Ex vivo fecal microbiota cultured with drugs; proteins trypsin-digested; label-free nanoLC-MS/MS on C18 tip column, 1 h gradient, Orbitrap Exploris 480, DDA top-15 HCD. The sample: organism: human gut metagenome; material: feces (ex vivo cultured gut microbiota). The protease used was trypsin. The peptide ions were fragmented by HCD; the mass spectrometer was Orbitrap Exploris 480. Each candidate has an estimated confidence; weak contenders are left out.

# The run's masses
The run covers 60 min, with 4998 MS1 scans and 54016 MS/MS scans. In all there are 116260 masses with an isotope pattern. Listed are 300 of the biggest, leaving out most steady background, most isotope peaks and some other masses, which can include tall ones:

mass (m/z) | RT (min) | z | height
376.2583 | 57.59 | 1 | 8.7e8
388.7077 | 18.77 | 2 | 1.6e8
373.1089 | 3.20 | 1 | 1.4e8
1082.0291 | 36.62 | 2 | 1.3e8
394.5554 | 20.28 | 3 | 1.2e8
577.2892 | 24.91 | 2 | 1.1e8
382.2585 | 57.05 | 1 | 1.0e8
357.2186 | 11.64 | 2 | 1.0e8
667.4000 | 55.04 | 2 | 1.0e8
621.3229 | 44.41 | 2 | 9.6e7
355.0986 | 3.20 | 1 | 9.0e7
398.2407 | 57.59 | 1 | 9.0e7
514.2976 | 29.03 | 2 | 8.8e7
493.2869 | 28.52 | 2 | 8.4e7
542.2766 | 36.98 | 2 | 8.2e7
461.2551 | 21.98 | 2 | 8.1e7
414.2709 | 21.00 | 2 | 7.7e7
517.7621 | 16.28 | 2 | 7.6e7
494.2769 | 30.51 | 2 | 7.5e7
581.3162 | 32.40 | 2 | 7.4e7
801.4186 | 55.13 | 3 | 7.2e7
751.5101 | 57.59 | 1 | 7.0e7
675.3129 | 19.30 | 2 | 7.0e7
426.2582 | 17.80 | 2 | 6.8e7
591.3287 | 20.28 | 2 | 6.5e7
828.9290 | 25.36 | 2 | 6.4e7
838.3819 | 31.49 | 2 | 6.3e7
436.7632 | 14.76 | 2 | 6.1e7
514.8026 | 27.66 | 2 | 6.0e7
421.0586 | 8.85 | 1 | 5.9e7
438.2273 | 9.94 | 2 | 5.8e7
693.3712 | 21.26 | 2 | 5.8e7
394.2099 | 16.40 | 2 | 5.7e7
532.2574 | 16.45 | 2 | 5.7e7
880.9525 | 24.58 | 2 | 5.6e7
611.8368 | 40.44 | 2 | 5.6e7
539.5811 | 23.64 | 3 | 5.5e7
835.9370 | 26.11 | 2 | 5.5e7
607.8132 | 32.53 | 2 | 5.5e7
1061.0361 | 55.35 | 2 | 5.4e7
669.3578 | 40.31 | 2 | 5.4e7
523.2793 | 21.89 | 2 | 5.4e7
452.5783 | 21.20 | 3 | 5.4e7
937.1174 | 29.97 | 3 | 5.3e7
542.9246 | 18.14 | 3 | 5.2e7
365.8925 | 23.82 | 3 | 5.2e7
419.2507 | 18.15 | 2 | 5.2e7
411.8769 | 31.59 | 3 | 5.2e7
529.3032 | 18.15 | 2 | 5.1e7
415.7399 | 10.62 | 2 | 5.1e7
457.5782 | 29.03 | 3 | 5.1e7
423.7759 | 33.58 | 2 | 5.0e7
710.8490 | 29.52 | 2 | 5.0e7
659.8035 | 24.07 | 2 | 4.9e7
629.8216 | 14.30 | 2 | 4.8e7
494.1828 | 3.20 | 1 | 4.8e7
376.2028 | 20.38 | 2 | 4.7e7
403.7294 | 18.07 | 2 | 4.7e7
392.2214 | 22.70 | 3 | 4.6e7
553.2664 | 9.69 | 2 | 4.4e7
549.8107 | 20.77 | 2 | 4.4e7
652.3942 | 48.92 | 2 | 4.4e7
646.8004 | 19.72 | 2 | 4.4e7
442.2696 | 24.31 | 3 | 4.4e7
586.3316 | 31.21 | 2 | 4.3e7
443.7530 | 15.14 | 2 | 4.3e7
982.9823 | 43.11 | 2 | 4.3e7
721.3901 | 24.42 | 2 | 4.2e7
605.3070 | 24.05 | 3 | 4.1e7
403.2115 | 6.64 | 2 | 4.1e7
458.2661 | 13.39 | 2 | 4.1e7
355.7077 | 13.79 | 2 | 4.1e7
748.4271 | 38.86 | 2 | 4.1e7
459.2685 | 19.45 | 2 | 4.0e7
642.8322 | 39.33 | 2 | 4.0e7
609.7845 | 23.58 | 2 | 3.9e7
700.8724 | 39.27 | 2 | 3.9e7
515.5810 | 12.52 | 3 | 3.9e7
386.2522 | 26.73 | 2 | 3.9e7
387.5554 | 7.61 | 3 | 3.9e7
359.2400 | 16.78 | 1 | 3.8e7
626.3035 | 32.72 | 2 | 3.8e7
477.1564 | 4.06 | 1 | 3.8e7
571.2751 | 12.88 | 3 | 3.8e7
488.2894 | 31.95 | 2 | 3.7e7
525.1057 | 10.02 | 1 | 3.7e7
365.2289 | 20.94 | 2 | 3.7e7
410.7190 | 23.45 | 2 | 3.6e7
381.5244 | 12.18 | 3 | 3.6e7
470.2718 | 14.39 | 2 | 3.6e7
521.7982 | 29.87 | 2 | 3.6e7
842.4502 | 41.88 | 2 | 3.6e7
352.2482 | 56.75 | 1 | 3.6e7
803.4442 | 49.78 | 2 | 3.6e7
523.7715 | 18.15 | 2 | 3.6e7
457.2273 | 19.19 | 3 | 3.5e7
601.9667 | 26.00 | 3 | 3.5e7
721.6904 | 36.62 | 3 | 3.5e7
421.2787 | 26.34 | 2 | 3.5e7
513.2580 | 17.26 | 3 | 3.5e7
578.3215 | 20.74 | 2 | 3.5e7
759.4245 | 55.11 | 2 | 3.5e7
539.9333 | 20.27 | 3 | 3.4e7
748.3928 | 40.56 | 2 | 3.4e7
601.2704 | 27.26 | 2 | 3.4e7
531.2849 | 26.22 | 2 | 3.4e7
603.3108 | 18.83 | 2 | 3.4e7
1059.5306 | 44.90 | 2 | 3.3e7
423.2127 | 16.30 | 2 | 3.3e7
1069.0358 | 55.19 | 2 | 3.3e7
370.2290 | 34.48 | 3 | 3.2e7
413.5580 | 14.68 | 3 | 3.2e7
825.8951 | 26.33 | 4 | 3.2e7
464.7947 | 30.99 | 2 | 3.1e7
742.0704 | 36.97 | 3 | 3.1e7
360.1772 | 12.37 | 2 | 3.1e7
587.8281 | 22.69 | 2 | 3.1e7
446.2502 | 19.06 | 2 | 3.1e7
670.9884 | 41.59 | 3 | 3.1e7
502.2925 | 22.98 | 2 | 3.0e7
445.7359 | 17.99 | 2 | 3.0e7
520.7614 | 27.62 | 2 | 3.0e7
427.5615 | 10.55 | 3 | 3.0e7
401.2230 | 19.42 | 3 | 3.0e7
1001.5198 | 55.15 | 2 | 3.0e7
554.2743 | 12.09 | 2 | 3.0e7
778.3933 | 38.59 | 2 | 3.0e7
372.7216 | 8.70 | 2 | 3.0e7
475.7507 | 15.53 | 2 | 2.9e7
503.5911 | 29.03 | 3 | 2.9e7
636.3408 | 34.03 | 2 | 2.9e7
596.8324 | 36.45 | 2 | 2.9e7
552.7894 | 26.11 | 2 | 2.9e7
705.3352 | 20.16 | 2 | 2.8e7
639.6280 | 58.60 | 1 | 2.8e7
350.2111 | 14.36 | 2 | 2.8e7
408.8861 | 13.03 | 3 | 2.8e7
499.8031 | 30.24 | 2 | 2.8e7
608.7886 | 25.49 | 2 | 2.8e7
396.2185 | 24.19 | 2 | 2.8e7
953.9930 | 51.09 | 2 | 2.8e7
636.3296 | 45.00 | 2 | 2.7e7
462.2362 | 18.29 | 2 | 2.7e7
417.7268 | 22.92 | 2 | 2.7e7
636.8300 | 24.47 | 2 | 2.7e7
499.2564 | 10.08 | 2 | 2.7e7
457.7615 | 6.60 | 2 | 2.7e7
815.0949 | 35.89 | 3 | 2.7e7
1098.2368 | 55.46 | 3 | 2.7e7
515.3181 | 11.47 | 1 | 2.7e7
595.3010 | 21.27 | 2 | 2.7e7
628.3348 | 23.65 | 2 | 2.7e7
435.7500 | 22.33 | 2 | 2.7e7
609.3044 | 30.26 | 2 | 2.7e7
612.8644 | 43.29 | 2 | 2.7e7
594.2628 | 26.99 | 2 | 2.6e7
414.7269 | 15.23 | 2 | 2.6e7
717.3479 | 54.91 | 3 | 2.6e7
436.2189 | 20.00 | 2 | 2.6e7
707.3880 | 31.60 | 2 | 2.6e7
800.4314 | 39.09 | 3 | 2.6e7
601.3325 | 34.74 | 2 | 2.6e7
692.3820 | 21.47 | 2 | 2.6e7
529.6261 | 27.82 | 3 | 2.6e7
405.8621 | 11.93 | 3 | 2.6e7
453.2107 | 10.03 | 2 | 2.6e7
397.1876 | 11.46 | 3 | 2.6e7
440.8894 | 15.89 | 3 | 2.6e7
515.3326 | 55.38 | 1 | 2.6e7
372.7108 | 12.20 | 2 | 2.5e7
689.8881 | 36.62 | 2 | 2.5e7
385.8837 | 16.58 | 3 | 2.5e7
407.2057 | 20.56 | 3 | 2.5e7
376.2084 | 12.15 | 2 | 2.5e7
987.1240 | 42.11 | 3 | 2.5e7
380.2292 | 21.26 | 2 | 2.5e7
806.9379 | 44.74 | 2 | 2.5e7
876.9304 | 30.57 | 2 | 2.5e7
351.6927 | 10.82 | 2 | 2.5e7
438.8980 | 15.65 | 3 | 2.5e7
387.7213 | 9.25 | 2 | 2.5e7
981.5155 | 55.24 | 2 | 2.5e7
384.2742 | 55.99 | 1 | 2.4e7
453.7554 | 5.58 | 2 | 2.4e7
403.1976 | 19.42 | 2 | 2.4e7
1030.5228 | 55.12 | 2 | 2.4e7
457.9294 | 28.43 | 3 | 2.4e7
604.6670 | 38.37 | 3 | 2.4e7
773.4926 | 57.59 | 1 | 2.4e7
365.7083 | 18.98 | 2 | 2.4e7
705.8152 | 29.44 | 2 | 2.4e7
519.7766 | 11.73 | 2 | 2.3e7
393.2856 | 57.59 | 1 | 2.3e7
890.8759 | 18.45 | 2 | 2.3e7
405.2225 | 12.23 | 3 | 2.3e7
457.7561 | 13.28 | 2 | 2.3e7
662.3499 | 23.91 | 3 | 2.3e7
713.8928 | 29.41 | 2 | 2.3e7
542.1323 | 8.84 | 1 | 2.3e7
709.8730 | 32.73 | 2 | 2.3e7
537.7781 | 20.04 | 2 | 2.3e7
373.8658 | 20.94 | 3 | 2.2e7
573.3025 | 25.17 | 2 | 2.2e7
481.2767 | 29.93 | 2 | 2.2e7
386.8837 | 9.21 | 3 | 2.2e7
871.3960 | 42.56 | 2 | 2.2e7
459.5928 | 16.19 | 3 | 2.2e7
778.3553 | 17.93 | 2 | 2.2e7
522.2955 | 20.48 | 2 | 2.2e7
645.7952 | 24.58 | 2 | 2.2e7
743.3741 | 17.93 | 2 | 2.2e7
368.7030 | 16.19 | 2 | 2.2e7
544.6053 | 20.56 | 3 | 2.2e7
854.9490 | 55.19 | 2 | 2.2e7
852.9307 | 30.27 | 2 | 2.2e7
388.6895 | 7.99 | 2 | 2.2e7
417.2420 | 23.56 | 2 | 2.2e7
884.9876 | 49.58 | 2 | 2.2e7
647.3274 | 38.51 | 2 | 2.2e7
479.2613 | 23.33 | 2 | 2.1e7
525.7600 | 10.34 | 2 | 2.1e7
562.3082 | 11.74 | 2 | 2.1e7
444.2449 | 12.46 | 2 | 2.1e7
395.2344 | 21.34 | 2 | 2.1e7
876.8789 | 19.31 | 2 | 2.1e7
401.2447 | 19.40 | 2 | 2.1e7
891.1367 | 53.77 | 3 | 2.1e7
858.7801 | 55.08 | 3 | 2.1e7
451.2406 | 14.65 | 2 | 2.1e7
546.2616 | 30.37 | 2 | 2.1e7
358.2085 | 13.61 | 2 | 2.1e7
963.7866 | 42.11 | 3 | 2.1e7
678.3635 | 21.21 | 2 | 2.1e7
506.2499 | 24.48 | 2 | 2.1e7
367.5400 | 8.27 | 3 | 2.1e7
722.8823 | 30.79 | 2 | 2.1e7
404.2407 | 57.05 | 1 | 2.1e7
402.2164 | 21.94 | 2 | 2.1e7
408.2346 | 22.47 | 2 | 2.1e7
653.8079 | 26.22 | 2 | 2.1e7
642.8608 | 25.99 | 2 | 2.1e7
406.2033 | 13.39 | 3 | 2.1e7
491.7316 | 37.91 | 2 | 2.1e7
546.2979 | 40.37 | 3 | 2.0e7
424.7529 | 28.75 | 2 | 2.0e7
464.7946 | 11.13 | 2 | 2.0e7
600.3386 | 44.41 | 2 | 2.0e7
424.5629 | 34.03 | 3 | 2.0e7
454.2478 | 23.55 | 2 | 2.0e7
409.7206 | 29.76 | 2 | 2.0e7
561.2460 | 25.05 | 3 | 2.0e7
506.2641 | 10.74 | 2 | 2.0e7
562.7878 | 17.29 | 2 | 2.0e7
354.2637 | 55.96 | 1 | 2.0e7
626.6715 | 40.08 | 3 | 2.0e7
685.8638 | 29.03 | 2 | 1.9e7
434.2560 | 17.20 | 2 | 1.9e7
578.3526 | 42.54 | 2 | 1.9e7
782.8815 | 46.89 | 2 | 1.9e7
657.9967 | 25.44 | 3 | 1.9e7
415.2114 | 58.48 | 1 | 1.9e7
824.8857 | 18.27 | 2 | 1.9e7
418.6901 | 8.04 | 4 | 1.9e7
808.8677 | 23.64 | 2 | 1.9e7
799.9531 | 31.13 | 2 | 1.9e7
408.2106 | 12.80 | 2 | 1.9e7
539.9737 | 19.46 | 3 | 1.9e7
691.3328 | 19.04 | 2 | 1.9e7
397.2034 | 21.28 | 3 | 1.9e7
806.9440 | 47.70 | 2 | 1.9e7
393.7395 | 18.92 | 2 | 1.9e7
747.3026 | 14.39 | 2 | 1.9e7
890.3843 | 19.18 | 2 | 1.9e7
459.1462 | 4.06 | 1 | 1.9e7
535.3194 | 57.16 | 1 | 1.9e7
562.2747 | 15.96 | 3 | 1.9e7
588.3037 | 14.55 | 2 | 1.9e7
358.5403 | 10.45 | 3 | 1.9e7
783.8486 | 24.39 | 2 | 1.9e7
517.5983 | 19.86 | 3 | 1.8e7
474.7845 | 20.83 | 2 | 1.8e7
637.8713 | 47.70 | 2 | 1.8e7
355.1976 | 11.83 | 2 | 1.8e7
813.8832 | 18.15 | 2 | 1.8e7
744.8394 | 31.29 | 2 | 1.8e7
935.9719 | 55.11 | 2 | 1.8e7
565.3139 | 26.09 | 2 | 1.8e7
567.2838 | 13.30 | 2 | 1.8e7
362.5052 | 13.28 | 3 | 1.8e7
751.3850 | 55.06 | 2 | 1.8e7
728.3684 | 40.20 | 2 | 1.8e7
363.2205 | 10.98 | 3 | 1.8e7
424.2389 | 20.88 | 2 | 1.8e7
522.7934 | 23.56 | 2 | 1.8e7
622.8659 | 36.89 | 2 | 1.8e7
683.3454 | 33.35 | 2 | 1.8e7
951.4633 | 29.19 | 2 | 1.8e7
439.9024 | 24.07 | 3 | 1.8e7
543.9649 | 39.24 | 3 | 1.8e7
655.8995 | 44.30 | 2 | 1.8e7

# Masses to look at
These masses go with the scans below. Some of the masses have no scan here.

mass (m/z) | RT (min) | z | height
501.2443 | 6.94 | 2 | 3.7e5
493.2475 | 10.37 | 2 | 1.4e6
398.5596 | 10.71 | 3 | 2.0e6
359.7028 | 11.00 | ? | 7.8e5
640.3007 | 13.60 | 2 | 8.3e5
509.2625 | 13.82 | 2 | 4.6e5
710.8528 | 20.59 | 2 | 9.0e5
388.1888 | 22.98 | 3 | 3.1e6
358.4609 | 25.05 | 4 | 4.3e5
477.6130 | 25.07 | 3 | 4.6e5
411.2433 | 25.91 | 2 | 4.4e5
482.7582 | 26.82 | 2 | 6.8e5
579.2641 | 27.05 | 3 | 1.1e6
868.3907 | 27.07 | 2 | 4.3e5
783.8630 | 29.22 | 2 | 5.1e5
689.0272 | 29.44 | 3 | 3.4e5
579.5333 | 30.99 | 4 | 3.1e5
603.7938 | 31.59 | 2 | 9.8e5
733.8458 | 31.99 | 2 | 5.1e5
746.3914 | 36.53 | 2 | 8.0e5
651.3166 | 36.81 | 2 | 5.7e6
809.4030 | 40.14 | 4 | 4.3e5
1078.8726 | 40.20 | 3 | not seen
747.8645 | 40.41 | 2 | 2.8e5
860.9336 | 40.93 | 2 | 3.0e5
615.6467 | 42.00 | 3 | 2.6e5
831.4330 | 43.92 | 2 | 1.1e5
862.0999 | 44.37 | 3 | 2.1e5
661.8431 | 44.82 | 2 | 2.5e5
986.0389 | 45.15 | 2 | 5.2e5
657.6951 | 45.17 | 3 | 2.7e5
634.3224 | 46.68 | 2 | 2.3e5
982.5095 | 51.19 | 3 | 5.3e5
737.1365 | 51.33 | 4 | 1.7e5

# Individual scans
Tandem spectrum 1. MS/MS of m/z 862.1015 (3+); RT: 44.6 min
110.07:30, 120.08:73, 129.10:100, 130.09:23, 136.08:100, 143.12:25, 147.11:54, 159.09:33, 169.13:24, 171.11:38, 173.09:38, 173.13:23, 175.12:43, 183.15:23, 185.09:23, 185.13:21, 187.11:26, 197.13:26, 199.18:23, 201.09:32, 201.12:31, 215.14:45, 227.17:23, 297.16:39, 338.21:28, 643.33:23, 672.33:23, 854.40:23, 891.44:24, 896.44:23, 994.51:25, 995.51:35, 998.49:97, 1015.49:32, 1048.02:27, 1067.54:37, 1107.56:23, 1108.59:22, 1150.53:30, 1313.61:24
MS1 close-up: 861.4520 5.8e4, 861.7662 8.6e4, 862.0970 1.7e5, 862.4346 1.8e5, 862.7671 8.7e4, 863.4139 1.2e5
Proposed peptide: none found

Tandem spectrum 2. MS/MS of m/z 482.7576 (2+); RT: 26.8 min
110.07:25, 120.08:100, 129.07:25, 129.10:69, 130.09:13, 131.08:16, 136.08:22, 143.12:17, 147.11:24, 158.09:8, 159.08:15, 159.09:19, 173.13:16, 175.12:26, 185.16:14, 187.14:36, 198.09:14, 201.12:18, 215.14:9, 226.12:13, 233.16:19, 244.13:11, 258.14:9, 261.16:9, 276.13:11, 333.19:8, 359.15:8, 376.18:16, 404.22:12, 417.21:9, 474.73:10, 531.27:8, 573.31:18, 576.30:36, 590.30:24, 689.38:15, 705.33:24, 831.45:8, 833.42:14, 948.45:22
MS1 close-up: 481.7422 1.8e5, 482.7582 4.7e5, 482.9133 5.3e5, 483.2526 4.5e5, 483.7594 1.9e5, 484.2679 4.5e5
Proposed peptide: GAFISINDK
Confidence: good
Peak assignments: 147.11 y(1), 376.18 y(3), 576.30 y(5), 689.38 y(6), 129.07 b(2), 276.13 b(3), 129.10 y(1)-H2O, 130.09 y(1)-NH3, 244.13 y(2)-H2O, 359.15 y(3)-NH3, 120.08 imm F
Probable co-eluting peptide: GASAVIDKDWASAR, charge 3, m/z 482.92; its peaks: 175.12 y(1), 333.19 y(3), 404.22 y(4), 590.30 y(5), 705.33 y(6), 833.42 y(7), 948.45 y(8)

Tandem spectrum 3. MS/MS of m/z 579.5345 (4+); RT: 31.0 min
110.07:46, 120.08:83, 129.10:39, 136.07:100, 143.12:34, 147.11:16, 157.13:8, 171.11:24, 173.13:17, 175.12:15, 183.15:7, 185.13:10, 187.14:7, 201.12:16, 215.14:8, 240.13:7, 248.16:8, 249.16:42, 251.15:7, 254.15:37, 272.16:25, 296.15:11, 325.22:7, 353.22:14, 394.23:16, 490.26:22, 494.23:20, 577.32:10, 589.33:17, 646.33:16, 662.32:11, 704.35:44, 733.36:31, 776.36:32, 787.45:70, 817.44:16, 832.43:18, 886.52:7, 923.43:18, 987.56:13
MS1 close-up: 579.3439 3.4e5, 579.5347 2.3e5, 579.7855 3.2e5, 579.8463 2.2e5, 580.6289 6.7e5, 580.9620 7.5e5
Proposed peptide: YISTEKNEAYFHVSPSMGVR
Confidence: good
Peak assignments: 175.12 y(1), 646.33 y(6), 733.36 y(7), 832.43 y(8), 704.35 b(6)-H2O, 249.16 a(2), 173.13 internal IS-CO, 201.12 internal IS, 110.07 imm H, 120.08 imm F, 136.07 imm Y
Probable co-eluting peptide: GITVPITVETK, charge 2, m/z 579.34; its peaks: 147.11 y(1), 171.11 b(2), 248.16 y(2), 272.16 b(3), 577.32 y(5), 787.45 y(7), 886.52 y(8), 987.56 y(9)

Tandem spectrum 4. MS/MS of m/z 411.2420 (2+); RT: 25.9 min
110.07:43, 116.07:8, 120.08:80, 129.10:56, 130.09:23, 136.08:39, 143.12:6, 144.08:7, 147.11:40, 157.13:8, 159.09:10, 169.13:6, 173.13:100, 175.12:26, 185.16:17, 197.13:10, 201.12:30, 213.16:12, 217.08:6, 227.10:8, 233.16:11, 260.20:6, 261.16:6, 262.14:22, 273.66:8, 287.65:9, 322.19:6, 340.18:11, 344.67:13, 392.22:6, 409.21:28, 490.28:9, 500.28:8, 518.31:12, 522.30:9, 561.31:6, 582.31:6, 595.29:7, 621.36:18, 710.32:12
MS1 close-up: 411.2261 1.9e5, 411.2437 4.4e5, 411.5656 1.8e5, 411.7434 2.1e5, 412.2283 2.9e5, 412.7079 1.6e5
Proposed peptide: no confident match

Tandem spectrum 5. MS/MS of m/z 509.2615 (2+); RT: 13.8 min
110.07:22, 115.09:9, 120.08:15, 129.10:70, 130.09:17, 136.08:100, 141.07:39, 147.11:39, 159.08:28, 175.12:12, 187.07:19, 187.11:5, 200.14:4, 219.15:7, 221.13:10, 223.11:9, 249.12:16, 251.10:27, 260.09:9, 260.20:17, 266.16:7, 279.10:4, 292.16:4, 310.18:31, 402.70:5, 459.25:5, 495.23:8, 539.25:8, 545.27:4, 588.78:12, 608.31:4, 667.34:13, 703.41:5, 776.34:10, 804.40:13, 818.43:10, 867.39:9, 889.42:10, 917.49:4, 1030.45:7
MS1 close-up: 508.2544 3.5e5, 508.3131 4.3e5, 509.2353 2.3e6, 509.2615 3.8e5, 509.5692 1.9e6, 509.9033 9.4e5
Proposed peptide: KLEDDELR
Confidence: fair
Peak assignments: 175.12 y(1), 776.34 y(6), 889.42 y(7)

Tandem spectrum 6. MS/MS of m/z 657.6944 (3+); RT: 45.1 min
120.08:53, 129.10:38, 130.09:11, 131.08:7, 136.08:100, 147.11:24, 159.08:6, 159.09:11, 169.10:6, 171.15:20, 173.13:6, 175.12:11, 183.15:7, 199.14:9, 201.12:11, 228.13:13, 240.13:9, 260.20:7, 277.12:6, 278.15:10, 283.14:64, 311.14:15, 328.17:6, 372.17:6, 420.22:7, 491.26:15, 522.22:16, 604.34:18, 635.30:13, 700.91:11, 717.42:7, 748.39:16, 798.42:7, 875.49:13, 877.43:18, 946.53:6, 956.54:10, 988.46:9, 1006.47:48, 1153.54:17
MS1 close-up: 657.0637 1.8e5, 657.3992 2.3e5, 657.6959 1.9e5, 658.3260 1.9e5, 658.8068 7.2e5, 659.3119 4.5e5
Proposed peptide: MPVIGGATALNAGTLIATGSR
Confidence: good
Peak assignments: 175.12 y(1), 420.22 y(4), 491.26 y(5), 604.34 y(6), 717.42 y(7), 875.49 y(9), 946.53 y(10), 328.17 b(3), 798.42 b(9)

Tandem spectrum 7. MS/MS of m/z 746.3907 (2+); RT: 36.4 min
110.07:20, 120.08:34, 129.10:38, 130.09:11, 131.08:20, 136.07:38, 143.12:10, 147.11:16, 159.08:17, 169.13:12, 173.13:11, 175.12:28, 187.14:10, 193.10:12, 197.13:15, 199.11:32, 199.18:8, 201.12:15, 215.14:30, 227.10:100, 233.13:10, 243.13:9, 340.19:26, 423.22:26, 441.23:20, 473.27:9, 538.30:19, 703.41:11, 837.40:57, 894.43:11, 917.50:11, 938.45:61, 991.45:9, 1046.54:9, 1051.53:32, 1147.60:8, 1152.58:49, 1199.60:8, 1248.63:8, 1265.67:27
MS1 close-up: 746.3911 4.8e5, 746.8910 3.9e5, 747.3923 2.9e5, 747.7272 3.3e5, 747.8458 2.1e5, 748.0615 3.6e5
Proposed peptide: PEITITPSDYISR
Confidence: firm
Peak assignments: 175.12 y(1), 538.30 y(4), 837.40 y(7), 938.45 y(8), 1051.53 y(9), 1152.58 y(10), 1265.67 y(11), 227.10 b(2), 340.19 b(3), 441.23 b(4), 1248.63 y(11)-NH3, 423.22 b(4)-H2O, 199.11 a(2), 173.13 internal IS-CO, 187.14 internal IT-CO, 197.13 internal IT-H2O, 201.12 internal IS, 215.14 internal IT, 243.13 internal EI, 136.07 imm Y

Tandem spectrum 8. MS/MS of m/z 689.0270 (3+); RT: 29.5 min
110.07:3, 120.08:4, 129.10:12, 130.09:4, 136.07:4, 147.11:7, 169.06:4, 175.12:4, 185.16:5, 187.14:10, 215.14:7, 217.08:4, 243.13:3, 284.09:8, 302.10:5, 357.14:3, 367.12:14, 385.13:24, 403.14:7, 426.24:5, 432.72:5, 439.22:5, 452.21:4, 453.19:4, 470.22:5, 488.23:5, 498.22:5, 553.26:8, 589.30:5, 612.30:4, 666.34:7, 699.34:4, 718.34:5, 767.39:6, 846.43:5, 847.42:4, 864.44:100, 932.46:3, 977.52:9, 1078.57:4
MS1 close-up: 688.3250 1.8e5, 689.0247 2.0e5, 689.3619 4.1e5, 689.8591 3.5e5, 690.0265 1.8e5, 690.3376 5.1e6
Proposed peptide: TTGNPVREEIVAVSPPQDR
Confidence: tentative
Peak assignments: 175.12 y(1), 612.30 y(5), 699.34 y(6), 357.14 b(4)-NH3, 553.26 b(6)-NH3, 767.39 b(15)-NH3++

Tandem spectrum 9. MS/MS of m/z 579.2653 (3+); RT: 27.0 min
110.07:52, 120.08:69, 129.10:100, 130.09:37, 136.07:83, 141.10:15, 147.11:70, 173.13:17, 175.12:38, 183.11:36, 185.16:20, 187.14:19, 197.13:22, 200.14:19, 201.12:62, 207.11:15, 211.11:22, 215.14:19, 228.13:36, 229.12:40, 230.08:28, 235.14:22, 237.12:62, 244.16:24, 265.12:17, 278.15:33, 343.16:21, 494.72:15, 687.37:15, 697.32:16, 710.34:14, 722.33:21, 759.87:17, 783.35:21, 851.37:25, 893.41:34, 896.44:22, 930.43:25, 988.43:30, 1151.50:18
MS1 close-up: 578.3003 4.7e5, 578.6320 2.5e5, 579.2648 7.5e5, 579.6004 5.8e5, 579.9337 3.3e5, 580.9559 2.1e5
Proposed peptide: LNDIEYHESIDEMK
Confidence: firm
Peak assignments: 147.11 y(1), 278.15 y(2), 722.33 y(6), 851.37 y(7), 988.43 y(8), 494.72 y(8)++, 1151.50 y(9), 697.32 y(11)++, 228.13 b(2), 343.16 b(3), 129.10 y(1)-H2O, 130.09 y(1)-NH3, 211.11 b(2)-NH3, 200.14 a(2), 110.07 imm H, 136.07 imm Y

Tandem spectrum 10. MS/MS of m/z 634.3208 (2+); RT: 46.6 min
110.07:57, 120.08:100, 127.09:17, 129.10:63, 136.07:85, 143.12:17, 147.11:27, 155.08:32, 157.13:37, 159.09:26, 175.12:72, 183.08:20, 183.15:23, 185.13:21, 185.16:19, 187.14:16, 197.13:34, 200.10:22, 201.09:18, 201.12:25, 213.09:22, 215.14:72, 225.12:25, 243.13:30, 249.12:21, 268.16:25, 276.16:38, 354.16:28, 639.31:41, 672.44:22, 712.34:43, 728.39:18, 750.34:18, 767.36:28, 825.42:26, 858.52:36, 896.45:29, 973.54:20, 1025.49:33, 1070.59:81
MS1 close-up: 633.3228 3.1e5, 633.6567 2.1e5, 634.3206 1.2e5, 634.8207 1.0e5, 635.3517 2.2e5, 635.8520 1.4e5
Proposed peptide: ELEAINFFER
Confidence: firm
Peak assignments: 175.12 y(1), 712.34 y(5), 825.42 y(6), 896.45 y(7), 1025.49 y(8), 243.13 b(2), 225.12 b(2)-H2O, 354.16 b(3)-H2O, 215.14 a(2), 120.08 imm F

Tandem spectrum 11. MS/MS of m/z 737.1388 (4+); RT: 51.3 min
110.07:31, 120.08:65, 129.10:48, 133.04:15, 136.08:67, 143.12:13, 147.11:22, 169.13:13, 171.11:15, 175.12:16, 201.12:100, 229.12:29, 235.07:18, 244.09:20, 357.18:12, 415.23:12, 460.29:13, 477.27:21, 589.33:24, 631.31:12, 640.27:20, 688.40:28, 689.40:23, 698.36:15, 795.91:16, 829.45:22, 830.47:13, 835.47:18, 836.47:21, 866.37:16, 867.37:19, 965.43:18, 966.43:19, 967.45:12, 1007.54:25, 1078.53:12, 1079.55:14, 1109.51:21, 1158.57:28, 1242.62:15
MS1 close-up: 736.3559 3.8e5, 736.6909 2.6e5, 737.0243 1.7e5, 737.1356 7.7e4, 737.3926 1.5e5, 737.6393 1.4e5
Proposed peptide: DLDQLLKEETGLPVHVAEEPLNC[+57.0215]VVK
Confidence: good
Peak assignments: 147.11 y(1), 829.45 y(7), 415.23 y(7)++, 1158.57 y(10), 795.91 y(14)++, 229.12 b(2), 698.36 b(6), 1242.62 b(11), 129.10 y(1)-H2O, 201.12 a(2), 357.18 internal LDQ, 110.07 imm H, 133.04 imm C(cam)

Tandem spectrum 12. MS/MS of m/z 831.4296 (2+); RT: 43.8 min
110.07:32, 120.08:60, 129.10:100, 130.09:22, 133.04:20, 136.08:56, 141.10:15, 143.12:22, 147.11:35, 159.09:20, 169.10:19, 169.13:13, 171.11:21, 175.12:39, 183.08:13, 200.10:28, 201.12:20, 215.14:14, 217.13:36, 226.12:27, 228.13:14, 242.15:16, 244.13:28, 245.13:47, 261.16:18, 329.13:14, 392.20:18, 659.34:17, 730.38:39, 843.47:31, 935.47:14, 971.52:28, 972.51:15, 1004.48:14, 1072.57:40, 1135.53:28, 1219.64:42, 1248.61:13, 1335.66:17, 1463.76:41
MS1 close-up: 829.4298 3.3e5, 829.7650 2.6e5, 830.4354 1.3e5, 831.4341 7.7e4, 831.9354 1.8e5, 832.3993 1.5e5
Proposed peptide: GIDKIMIDLDGTENK
Confidence: good
Peak assignments: 147.11 y(1), 261.16 y(2), 1004.48 y(9), 1135.53 y(10), 1248.61 y(11), 171.11 b(2), 129.10 y(1)-H2O, 130.09 y(1)-NH3, 244.13 y(2)-NH3, 143.12 a(2)

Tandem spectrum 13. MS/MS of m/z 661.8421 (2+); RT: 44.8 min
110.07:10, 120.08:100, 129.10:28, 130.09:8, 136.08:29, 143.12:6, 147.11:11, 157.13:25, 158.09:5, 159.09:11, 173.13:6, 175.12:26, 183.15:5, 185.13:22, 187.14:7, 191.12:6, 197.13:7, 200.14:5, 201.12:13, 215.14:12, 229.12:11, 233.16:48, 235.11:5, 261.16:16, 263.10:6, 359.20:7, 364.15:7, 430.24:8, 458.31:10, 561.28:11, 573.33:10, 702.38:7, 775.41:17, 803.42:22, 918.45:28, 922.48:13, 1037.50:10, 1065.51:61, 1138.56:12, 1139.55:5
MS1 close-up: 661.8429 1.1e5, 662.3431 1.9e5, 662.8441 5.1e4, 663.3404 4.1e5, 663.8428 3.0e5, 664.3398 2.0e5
Proposed peptide: ALTDFLTMAPSR
Confidence: firm
Peak assignments: 175.12 y(1), 359.20 y(3), 430.24 y(4), 561.28 y(5), 775.41 y(7), 922.48 y(8), 1037.50 y(9), 1138.56 y(10), 185.13 b(2), 158.09 y(1)-NH3, 157.13 a(2), 364.15 internal TDF, 120.08 imm F

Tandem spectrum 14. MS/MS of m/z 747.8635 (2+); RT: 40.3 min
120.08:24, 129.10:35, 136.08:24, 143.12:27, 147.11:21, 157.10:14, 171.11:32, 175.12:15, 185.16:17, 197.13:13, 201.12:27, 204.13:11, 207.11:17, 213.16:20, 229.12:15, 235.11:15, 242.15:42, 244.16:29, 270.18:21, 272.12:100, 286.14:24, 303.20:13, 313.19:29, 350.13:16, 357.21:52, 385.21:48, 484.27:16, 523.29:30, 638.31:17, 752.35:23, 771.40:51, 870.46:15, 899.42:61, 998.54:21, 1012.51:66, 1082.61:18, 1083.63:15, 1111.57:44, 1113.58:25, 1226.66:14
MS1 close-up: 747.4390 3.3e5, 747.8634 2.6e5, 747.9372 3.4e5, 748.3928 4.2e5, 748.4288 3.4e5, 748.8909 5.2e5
Proposed peptide: SFDFQVPEEIQR
Confidence: good
Peak assignments: 175.12 y(1), 771.40 y(6), 870.46 y(7), 235.11 b(2), 350.13 b(3), 207.11 a(2), 120.08 imm F

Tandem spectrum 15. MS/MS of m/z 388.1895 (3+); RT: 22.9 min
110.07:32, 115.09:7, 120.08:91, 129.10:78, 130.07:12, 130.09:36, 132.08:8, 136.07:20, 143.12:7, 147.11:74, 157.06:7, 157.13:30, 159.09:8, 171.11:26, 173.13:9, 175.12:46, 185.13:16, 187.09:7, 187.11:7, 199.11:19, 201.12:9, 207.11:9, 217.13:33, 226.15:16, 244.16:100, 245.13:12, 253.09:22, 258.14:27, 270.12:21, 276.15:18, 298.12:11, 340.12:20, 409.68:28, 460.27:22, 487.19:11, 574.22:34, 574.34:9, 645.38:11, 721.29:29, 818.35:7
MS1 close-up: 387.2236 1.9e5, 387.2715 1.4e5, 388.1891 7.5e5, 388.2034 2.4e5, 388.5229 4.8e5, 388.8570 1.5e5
Proposed peptide: no reliable match

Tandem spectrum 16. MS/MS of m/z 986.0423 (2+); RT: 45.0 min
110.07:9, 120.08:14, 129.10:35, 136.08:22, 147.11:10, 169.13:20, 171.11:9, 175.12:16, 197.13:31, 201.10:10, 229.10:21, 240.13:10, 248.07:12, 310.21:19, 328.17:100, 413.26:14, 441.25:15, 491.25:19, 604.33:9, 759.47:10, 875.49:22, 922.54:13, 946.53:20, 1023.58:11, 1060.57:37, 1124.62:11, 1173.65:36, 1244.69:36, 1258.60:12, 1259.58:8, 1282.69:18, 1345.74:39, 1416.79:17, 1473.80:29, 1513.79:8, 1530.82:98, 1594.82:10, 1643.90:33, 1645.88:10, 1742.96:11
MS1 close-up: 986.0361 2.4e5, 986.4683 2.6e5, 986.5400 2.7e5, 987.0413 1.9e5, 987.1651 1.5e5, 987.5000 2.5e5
The same neutral mass as scan 6, at another charge and at about the same time. Shared peaks include that scan's b(3), y(1), y(5), y(6), y(9) and y(10).
Proposed peptide: MPVIGGATALNAGTLIATGSR
Confidence: firm
Peak assignments: 175.12 y(1), 491.25 y(5), 604.33 y(6), 875.49 y(9), 946.53 y(10), 1060.57 y(11), 1173.65 y(12), 1244.69 y(13), 1345.74 y(14), 1416.79 y(15), 1473.80 y(16), 1530.82 y(17), 1643.90 y(18), 1742.96 y(19), 229.10 b(2), 328.17 b(3), 441.25 b(4), 1513.79 y(17)-NH3, 201.10 a(2), 413.26 a(4), 169.13 internal PV-CO, 171.11 internal IG, 197.13 internal PV, 310.21 internal PVI

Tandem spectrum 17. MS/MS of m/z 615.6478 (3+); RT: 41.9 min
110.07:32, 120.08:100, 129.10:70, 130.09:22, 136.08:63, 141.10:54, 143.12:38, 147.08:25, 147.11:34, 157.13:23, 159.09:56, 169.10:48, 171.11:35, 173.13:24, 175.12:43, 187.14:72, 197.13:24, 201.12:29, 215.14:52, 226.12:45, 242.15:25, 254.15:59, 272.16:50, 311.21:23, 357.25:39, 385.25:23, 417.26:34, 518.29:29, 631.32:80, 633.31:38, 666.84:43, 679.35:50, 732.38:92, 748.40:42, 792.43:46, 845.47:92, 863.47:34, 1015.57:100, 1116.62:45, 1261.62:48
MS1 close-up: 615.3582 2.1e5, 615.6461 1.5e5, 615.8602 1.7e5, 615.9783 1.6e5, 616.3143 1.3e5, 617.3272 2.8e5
Proposed peptide: SSPAGIAPDWALFDKGGR
Confidence: good
Peak assignments: 175.12 y(1), 417.26 y(4), 679.35 y(6), 792.43 y(7), 863.47 y(8), 1261.62 y(11), 631.32 y(11)++, 666.84 y(12)++, 147.08 a(2), 226.12 internal PAG, 242.15 internal AGI, 120.08 imm F, 159.09 imm W

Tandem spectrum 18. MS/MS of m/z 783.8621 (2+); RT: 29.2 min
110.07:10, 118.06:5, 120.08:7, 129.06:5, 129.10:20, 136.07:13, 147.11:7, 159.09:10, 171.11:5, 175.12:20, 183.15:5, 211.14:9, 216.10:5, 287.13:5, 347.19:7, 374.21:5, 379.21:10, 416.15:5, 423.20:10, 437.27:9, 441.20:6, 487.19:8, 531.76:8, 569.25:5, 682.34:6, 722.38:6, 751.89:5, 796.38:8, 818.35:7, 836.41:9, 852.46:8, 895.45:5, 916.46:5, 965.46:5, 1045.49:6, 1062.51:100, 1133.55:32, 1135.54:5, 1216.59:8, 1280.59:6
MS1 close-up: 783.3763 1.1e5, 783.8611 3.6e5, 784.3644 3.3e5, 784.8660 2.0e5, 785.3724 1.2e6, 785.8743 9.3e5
Proposed peptide: GAGTM[+15.9949]APENTLEGFR
Confidence: firm
Peak assignments: 175.12 y(1), 379.21 y(3), 722.38 y(6), 836.41 y(7), 965.46 y(8), 1062.51 y(9), 531.76 y(9)++, 1133.55 y(10), 1280.59 y(11), 129.06 b(2), 287.13 b(4), 1045.49 y(9)-NH3, 1216.59 y(11)-CH4SO, 416.15 b(5)-H2O, 441.20 b(6)-CH4SO, 487.19 b(6)-H2O, 216.10 internal NT, 120.08 imm F

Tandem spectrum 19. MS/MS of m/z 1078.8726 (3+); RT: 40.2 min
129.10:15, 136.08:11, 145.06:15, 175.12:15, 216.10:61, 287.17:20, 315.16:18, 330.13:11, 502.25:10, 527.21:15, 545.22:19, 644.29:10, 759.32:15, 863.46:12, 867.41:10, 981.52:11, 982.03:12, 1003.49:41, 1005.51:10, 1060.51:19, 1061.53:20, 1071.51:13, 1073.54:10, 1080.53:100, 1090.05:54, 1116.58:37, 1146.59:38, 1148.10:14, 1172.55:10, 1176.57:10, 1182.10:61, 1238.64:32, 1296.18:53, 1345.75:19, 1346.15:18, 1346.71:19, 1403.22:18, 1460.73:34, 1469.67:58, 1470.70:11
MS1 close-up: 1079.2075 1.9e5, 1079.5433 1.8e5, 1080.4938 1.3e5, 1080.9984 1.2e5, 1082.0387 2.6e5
Proposed peptide: SGAVDDVDIALGC[+57.0215]HVRPIQDIPTGTC[+57.0215]AAAVR
Confidence: firm
Peak assignments: 175.12 y(1), 1003.49 y(10), 502.25 y(10)++, 1116.58 y(11), 863.46 y(16)++, 981.52 y(18)++, 1061.53 y(19)++, 1090.05 y(20)++, 1146.59 y(21)++, 1182.10 y(22)++, 1238.64 y(23)++, 1296.18 y(24)++, 1403.22 y(26)++, 1460.73 y(27)++, 145.06 b(2), 216.10 b(3), 315.16 b(4), 545.22 b(6), 644.29 b(7), 759.32 b(8), 527.21 b(6)-H2O, 287.17 a(4), 330.13 internal VDD

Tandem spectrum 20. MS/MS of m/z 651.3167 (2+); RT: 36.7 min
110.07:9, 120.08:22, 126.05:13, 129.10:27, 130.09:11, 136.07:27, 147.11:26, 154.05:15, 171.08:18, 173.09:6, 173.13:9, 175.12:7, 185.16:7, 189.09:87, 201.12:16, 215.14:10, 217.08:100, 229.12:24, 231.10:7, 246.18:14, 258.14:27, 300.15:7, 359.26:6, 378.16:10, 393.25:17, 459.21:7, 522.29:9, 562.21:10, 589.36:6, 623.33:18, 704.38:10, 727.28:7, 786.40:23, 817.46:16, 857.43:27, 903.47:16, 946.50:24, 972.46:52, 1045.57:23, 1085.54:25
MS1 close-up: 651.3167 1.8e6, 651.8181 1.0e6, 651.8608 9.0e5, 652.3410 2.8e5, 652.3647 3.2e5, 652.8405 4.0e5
Proposed peptide: SEIDAYTEFVK
Confidence: firm
Peak assignments: 147.11 y(1), 246.18 y(2), 393.25 y(3), 522.29 y(4), 623.33 y(5), 786.40 y(6), 857.43 y(7), 972.46 y(8), 1085.54 y(9), 217.08 b(2), 129.10 y(1)-H2O, 130.09 y(1)-NH3, 189.09 a(2), 201.12 internal ID-CO, 229.12 internal ID, 231.10 internal TE, 300.15 internal IDA, 378.16 internal TEF, 120.08 imm F, 136.07 imm Y
Probable co-eluting peptide: SGIVEIDTELVK, charge 2, m/z 651.86; its peaks: 258.14 b(3), 359.26 y(3), 589.36 y(5), 704.38 y(6), 817.46 y(7), 946.50 y(8), 1045.57 y(9)

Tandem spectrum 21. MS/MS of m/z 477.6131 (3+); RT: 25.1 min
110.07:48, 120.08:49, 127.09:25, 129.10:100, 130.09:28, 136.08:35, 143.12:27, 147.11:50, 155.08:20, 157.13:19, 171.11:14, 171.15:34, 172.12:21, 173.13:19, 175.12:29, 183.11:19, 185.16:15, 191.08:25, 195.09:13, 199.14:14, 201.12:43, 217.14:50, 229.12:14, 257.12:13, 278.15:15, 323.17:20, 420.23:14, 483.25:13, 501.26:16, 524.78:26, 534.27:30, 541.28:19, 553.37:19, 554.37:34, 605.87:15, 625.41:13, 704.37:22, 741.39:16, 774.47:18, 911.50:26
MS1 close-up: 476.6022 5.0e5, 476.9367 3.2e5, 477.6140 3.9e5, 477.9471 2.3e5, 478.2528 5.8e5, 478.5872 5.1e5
Proposed peptide: VVAIHGISIAAHSR
Confidence: good
Peak assignments: 175.12 y(1), 541.28 y(5), 741.39 y(7), 911.50 y(9), 524.78 y(10)++, 199.14 b(2), 171.15 a(2), 110.07 imm H

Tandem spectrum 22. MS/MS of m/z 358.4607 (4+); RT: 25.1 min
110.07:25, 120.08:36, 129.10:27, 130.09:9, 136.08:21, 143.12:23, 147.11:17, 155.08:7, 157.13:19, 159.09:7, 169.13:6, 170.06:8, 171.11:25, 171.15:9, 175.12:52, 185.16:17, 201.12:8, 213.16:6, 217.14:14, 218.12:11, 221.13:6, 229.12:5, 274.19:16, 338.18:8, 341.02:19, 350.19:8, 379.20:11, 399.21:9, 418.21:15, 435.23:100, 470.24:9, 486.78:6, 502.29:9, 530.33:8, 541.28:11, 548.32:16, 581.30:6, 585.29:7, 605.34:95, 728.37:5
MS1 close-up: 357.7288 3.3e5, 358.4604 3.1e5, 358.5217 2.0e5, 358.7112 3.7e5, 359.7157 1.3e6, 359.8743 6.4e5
Proposed peptide: VVAIHGISIAAHSR
Confidence: good
Peak assignments: 175.12 y(1), 399.21 y(3), 470.24 y(4), 541.28 y(5), 350.19 y(10)+++, 171.15 a(2), 110.07 imm H

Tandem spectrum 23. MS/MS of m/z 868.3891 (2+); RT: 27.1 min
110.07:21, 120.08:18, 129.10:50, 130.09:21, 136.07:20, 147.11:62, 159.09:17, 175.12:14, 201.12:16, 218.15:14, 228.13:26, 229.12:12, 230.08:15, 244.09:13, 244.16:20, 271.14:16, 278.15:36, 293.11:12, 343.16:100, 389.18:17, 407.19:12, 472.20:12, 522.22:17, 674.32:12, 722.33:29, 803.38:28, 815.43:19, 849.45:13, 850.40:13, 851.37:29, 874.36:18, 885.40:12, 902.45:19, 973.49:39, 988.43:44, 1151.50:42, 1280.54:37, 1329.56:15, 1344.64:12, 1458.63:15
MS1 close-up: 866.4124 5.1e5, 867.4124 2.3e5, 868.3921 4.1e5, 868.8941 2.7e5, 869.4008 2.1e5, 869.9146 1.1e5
The same neutral mass as scan 9, in a different charge state and at about the same time. Recurring here: scan 9's b(2), b(3), y(1), y(2), y(6), y(7), y(8) and y(9).
Proposed peptide: LNDIEYHESIDEMK
Confidence: good
Peak assignments: 147.11 y(1), 278.15 y(2), 407.19 y(3), 522.22 y(4), 722.33 y(6), 851.37 y(7), 988.43 y(8), 1151.50 y(9), 1280.54 y(10), 228.13 b(2), 343.16 b(3), 885.40 b(7), 1458.63 b(12), 129.10 y(1)-H2O, 130.09 y(1)-NH3, 389.18 y(3)-H2O, 201.12 internal SI, 229.12 internal DI, 230.08 internal ND, 293.11 internal EY, 110.07 imm H, 136.07 imm Y

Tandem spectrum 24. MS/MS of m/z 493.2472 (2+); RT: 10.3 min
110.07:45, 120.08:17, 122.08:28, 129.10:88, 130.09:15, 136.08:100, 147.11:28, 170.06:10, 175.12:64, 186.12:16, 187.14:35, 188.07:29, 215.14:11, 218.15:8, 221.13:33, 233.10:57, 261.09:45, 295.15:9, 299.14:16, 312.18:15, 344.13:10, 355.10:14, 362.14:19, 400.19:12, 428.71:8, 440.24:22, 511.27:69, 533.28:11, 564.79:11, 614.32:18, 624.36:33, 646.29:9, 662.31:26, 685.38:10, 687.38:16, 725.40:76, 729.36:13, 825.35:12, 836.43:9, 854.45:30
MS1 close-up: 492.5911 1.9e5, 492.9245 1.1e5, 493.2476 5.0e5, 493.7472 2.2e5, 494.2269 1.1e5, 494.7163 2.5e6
Proposed peptide: METLAQHR
Confidence: firm
Peak assignments: 175.12 y(1), 312.18 y(2), 440.24 y(3), 511.27 y(4), 624.36 y(5), 725.40 y(6), 854.45 y(7), 261.09 b(2), 362.14 b(3), 295.15 y(2)-NH3, 836.43 y(7)-H2O, 344.13 b(3)-H2O, 233.10 a(2), 187.14 internal TL-CO, 215.14 internal TL, 110.07 imm H

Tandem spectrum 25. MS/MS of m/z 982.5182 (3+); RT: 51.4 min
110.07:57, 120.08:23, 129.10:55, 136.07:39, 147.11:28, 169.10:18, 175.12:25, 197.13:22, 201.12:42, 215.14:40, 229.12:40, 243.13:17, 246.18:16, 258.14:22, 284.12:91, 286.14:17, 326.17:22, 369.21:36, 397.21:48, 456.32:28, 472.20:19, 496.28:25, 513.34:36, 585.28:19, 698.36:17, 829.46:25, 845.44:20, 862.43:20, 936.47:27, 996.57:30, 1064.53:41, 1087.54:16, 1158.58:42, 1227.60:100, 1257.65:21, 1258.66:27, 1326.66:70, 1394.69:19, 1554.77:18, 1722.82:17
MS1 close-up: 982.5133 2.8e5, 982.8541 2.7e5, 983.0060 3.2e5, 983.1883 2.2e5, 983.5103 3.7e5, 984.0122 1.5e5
The same neutral mass as scan 11, in a different charge state and at about the same time. Shared peaks include that scan's b(2), b(6), y(1), y(7) and y(10).
Proposed peptide: DLDQLLKEETGLPVHVAEEPLNC[+57.0215]VVK
Confidence: good
Peak assignments: 147.11 y(1), 246.18 y(2), 829.46 y(7), 1087.54 y(9), 1158.58 y(10), 1257.65 y(11), 1394.69 y(12), 229.12 b(2), 472.20 b(4), 585.28 b(5), 698.36 b(6), 129.10 y(1)-H2O, 201.12 a(2), 369.21 internal TGLP, 110.07 imm H, 1258.66 y(11) M+1

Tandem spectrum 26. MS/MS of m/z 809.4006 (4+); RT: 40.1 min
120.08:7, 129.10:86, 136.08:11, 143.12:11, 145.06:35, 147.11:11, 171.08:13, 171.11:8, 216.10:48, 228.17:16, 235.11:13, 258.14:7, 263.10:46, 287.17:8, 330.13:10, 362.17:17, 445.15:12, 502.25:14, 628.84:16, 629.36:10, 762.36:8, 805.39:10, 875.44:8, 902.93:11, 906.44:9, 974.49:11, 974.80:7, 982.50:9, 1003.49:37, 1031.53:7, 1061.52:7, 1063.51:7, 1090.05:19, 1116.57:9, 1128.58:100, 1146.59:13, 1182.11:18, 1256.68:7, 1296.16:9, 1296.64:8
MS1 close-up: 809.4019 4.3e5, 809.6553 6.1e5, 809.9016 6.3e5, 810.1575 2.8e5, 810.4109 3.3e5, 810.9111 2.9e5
The same neutral mass as scan 19, in a different charge state and at about the same time. Shared peaks include that scan's y(10), y(10)++, y(11), y(19)++, y(20)++, y(21)++, y(22)++ and y(24)++.
Proposed peptide: SGAVDDVDIALGC[+57.0215]HVRPIQDIPTGTC[+57.0215]AAAVR
Confidence: good
Peak assignments: 805.39 y(8), 906.44 y(9), 1003.49 y(10), 502.25 y(10)++, 1116.57 y(11), 1061.52 y(19)++, 1090.05 y(20)++, 1146.59 y(21)++, 1182.11 y(22)++, 1296.16 y(24)++, 145.06 b(2), 216.10 b(3), 330.13 internal VDD, 445.15 internal DDVD

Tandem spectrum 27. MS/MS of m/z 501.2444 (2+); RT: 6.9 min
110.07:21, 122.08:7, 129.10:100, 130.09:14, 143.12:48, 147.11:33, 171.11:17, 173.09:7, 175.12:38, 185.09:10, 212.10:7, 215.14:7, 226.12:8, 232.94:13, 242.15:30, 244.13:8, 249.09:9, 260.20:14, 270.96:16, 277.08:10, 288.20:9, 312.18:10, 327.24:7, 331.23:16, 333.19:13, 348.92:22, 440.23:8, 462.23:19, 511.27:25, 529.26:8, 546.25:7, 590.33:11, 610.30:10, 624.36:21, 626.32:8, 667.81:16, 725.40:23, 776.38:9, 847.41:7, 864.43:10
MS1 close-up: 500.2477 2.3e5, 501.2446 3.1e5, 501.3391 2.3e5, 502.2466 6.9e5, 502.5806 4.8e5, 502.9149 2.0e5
Relative to scan 24, the neutral mass is about 15.99 Da heavier. Shared peaks include that scan's y(1), y(2), y(3), y(4), y(5) and y(6). Shifted by that mass: that scan's b(2) to 277.08.
Proposed peptide: M[+15.9949]ETLAQHR
Confidence: firm
Peak assignments: 175.12 y(1), 312.18 y(2), 440.23 y(3), 511.27 y(4), 624.36 y(5), 725.40 y(6), 277.08 b(2), 249.09 a(2), 110.07 imm H

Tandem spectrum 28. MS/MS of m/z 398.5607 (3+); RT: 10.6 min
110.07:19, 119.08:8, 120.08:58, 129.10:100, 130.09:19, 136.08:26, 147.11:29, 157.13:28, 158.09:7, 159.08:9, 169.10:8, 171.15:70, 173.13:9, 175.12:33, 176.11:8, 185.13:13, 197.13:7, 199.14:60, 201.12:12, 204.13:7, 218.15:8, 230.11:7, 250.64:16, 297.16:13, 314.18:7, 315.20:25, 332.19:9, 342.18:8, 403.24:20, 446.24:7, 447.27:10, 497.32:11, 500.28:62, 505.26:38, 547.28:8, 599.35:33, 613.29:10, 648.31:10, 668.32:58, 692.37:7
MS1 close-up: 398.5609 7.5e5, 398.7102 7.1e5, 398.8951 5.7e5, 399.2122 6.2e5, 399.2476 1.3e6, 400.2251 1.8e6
Proposed peptide: RFVVSSASGKR
Confidence: good
Peak assignments: 175.12 y(1), 447.27 y(4), 692.37 y(7), 403.24 b(3), 446.24 b(9)++, 158.09 y(1)-NH3, 120.08 imm F

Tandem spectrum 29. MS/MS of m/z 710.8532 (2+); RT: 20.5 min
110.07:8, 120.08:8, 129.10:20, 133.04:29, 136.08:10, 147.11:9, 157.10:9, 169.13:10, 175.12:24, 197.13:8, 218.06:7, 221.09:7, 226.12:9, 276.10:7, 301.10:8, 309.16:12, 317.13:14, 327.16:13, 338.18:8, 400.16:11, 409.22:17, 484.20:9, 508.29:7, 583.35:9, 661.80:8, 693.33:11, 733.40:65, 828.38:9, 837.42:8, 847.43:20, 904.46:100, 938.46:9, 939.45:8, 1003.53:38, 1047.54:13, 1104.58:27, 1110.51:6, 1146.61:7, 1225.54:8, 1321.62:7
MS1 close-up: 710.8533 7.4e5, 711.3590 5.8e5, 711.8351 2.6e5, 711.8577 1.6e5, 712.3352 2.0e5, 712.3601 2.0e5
Proposed peptide: VGC[+57.0215]TVGNPQVAYR
Confidence: firm
Peak assignments: 175.12 y(1), 338.18 y(2), 409.22 y(3), 508.29 y(4), 733.40 y(6), 847.43 y(7), 904.46 y(8), 1003.53 y(9), 1104.58 y(10), 1321.62 y(12), 157.10 b(2), 317.13 b(3), 400.16 b(4)-H2O, 129.10 a(2), 218.06 internal GC[+57.0215], 226.12 internal PQ, 133.04 imm C(cam), 136.08 imm Y

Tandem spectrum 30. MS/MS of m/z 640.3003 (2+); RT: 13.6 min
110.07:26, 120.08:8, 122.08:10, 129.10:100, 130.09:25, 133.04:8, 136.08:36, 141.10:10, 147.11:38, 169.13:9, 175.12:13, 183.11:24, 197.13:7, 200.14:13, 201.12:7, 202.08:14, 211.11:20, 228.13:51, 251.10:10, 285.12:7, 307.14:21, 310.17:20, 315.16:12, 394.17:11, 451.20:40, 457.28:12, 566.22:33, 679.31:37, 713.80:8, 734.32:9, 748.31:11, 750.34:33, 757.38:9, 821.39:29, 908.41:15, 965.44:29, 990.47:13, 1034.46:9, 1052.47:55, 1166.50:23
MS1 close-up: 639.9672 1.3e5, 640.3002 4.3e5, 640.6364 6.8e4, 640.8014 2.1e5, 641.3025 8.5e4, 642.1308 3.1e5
Proposed peptide: INSGSAALDGSC[+57.0215]K
Confidence: firm
Peak assignments: 147.11 y(1), 307.14 y(2), 394.17 y(3), 451.20 y(4), 566.22 y(5), 679.31 y(6), 750.34 y(7), 821.39 y(8), 908.41 y(9), 965.44 y(10), 1052.47 y(11), 1166.50 y(12), 228.13 b(2), 315.16 b(3), 129.10 y(1)-H2O, 130.09 y(1)-NH3, 1034.46 y(11)-H2O, 211.11 b(2)-NH3, 200.14 a(2), 202.08 internal NS, 133.04 imm C(cam)

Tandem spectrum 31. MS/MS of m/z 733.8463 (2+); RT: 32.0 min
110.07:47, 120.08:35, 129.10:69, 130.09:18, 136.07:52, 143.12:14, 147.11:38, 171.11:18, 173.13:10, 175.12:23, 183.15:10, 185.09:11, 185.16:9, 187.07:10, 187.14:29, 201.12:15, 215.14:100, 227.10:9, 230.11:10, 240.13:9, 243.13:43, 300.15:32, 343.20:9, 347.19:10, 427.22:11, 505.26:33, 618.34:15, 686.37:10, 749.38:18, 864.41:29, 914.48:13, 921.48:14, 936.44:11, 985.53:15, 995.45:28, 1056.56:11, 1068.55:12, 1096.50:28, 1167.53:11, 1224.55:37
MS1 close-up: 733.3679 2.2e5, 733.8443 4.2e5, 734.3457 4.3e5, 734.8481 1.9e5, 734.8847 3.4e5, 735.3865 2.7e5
Proposed peptide: LEGATMDMLGTAEK
Confidence: firm
Peak assignments: 147.11 y(1), 347.19 y(3), 505.26 y(5), 618.34 y(6), 749.38 y(7), 864.41 y(8), 995.45 y(9), 1096.50 y(10), 1167.53 y(11), 1224.55 y(12), 243.13 b(2), 300.15 b(3), 129.10 y(1)-H2O, 130.09 y(1)-NH3, 215.14 a(2), 143.12 internal LG-CO, 171.11 internal LG, 187.07 internal EG, 230.11 internal GAT, 343.20 internal LGTA

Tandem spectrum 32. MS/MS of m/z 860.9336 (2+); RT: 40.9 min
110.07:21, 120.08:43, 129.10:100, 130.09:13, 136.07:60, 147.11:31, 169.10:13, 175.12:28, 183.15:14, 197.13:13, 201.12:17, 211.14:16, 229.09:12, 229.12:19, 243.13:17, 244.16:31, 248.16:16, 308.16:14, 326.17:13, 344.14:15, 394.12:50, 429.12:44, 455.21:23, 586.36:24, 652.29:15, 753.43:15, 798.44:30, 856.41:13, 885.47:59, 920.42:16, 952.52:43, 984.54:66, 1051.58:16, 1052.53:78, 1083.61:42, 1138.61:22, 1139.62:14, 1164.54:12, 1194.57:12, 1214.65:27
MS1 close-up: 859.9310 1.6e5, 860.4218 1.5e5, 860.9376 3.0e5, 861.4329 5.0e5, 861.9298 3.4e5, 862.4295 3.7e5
Proposed peptide: YDDLMVVSPDVGGVVR
Confidence: firm
Peak assignments: 175.12 y(1), 586.36 y(6), 798.44 y(8), 885.47 y(9), 984.54 y(10), 1083.61 y(11), 1214.65 y(12), 394.12 b(3), 344.14 internal DDL, 136.07 imm Y

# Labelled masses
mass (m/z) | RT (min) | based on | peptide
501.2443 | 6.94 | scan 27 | M[+15.9949]ETLAQHR
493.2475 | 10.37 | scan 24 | METLAQHR
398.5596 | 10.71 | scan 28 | RFVVSSASGKR
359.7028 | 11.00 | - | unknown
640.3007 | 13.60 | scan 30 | INSGSAALDGSC[+57.0215]K
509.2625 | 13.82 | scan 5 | KLEDDELR (uncertain)
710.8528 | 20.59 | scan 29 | VGC[+57.0215]TVGNPQVAYR
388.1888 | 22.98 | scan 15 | unknown
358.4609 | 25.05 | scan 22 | VVAIHGISIAAHSR
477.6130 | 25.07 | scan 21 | VVAIHGISIAAHSR
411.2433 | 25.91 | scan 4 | unknown
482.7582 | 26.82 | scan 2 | GAFISINDK
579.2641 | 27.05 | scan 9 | LNDIEYHESIDEMK
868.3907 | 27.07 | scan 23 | LNDIEYHESIDEMK
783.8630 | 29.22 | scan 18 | GAGTM[+15.9949]APENTLEGFR
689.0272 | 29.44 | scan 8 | TTGNPVREEIVAVSPPQDR (uncertain)
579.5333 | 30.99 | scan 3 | YISTEKNEAYFHVSPSMGVR
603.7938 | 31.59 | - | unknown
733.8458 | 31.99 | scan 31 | LEGATMDMLGTAEK
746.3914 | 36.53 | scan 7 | PEITITPSDYISR
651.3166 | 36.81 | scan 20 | SEIDAYTEFVK
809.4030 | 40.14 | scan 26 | SGAVDDVDIALGC[+57.0215]HVRPIQDIPTGTC[+57.0215]AAAVR
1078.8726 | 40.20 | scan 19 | SGAVDDVDIALGC[+57.0215]HVRPIQDIPTGTC[+57.0215]AAAVR
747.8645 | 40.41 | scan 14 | SFDFQVPEEIQR
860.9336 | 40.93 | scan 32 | YDDLMVVSPDVGGVVR
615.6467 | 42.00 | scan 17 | SSPAGIAPDWALFDKGGR
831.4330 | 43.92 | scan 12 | GIDKIMIDLDGTENK
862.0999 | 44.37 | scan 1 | unknown
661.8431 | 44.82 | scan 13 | ALTDFLTMAPSR
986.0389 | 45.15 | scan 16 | MPVIGGATALNAGTLIATGSR
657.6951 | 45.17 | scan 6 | MPVIGGATALNAGTLIATGSR
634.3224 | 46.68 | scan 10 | ELEAINFFER
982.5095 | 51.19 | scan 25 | DLDQLLKEETGLPVHVAEEPLNC[+57.0215]VVK
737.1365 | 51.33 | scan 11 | DLDQLLKEETGLPVHVAEEPLNC[+57.0215]VVK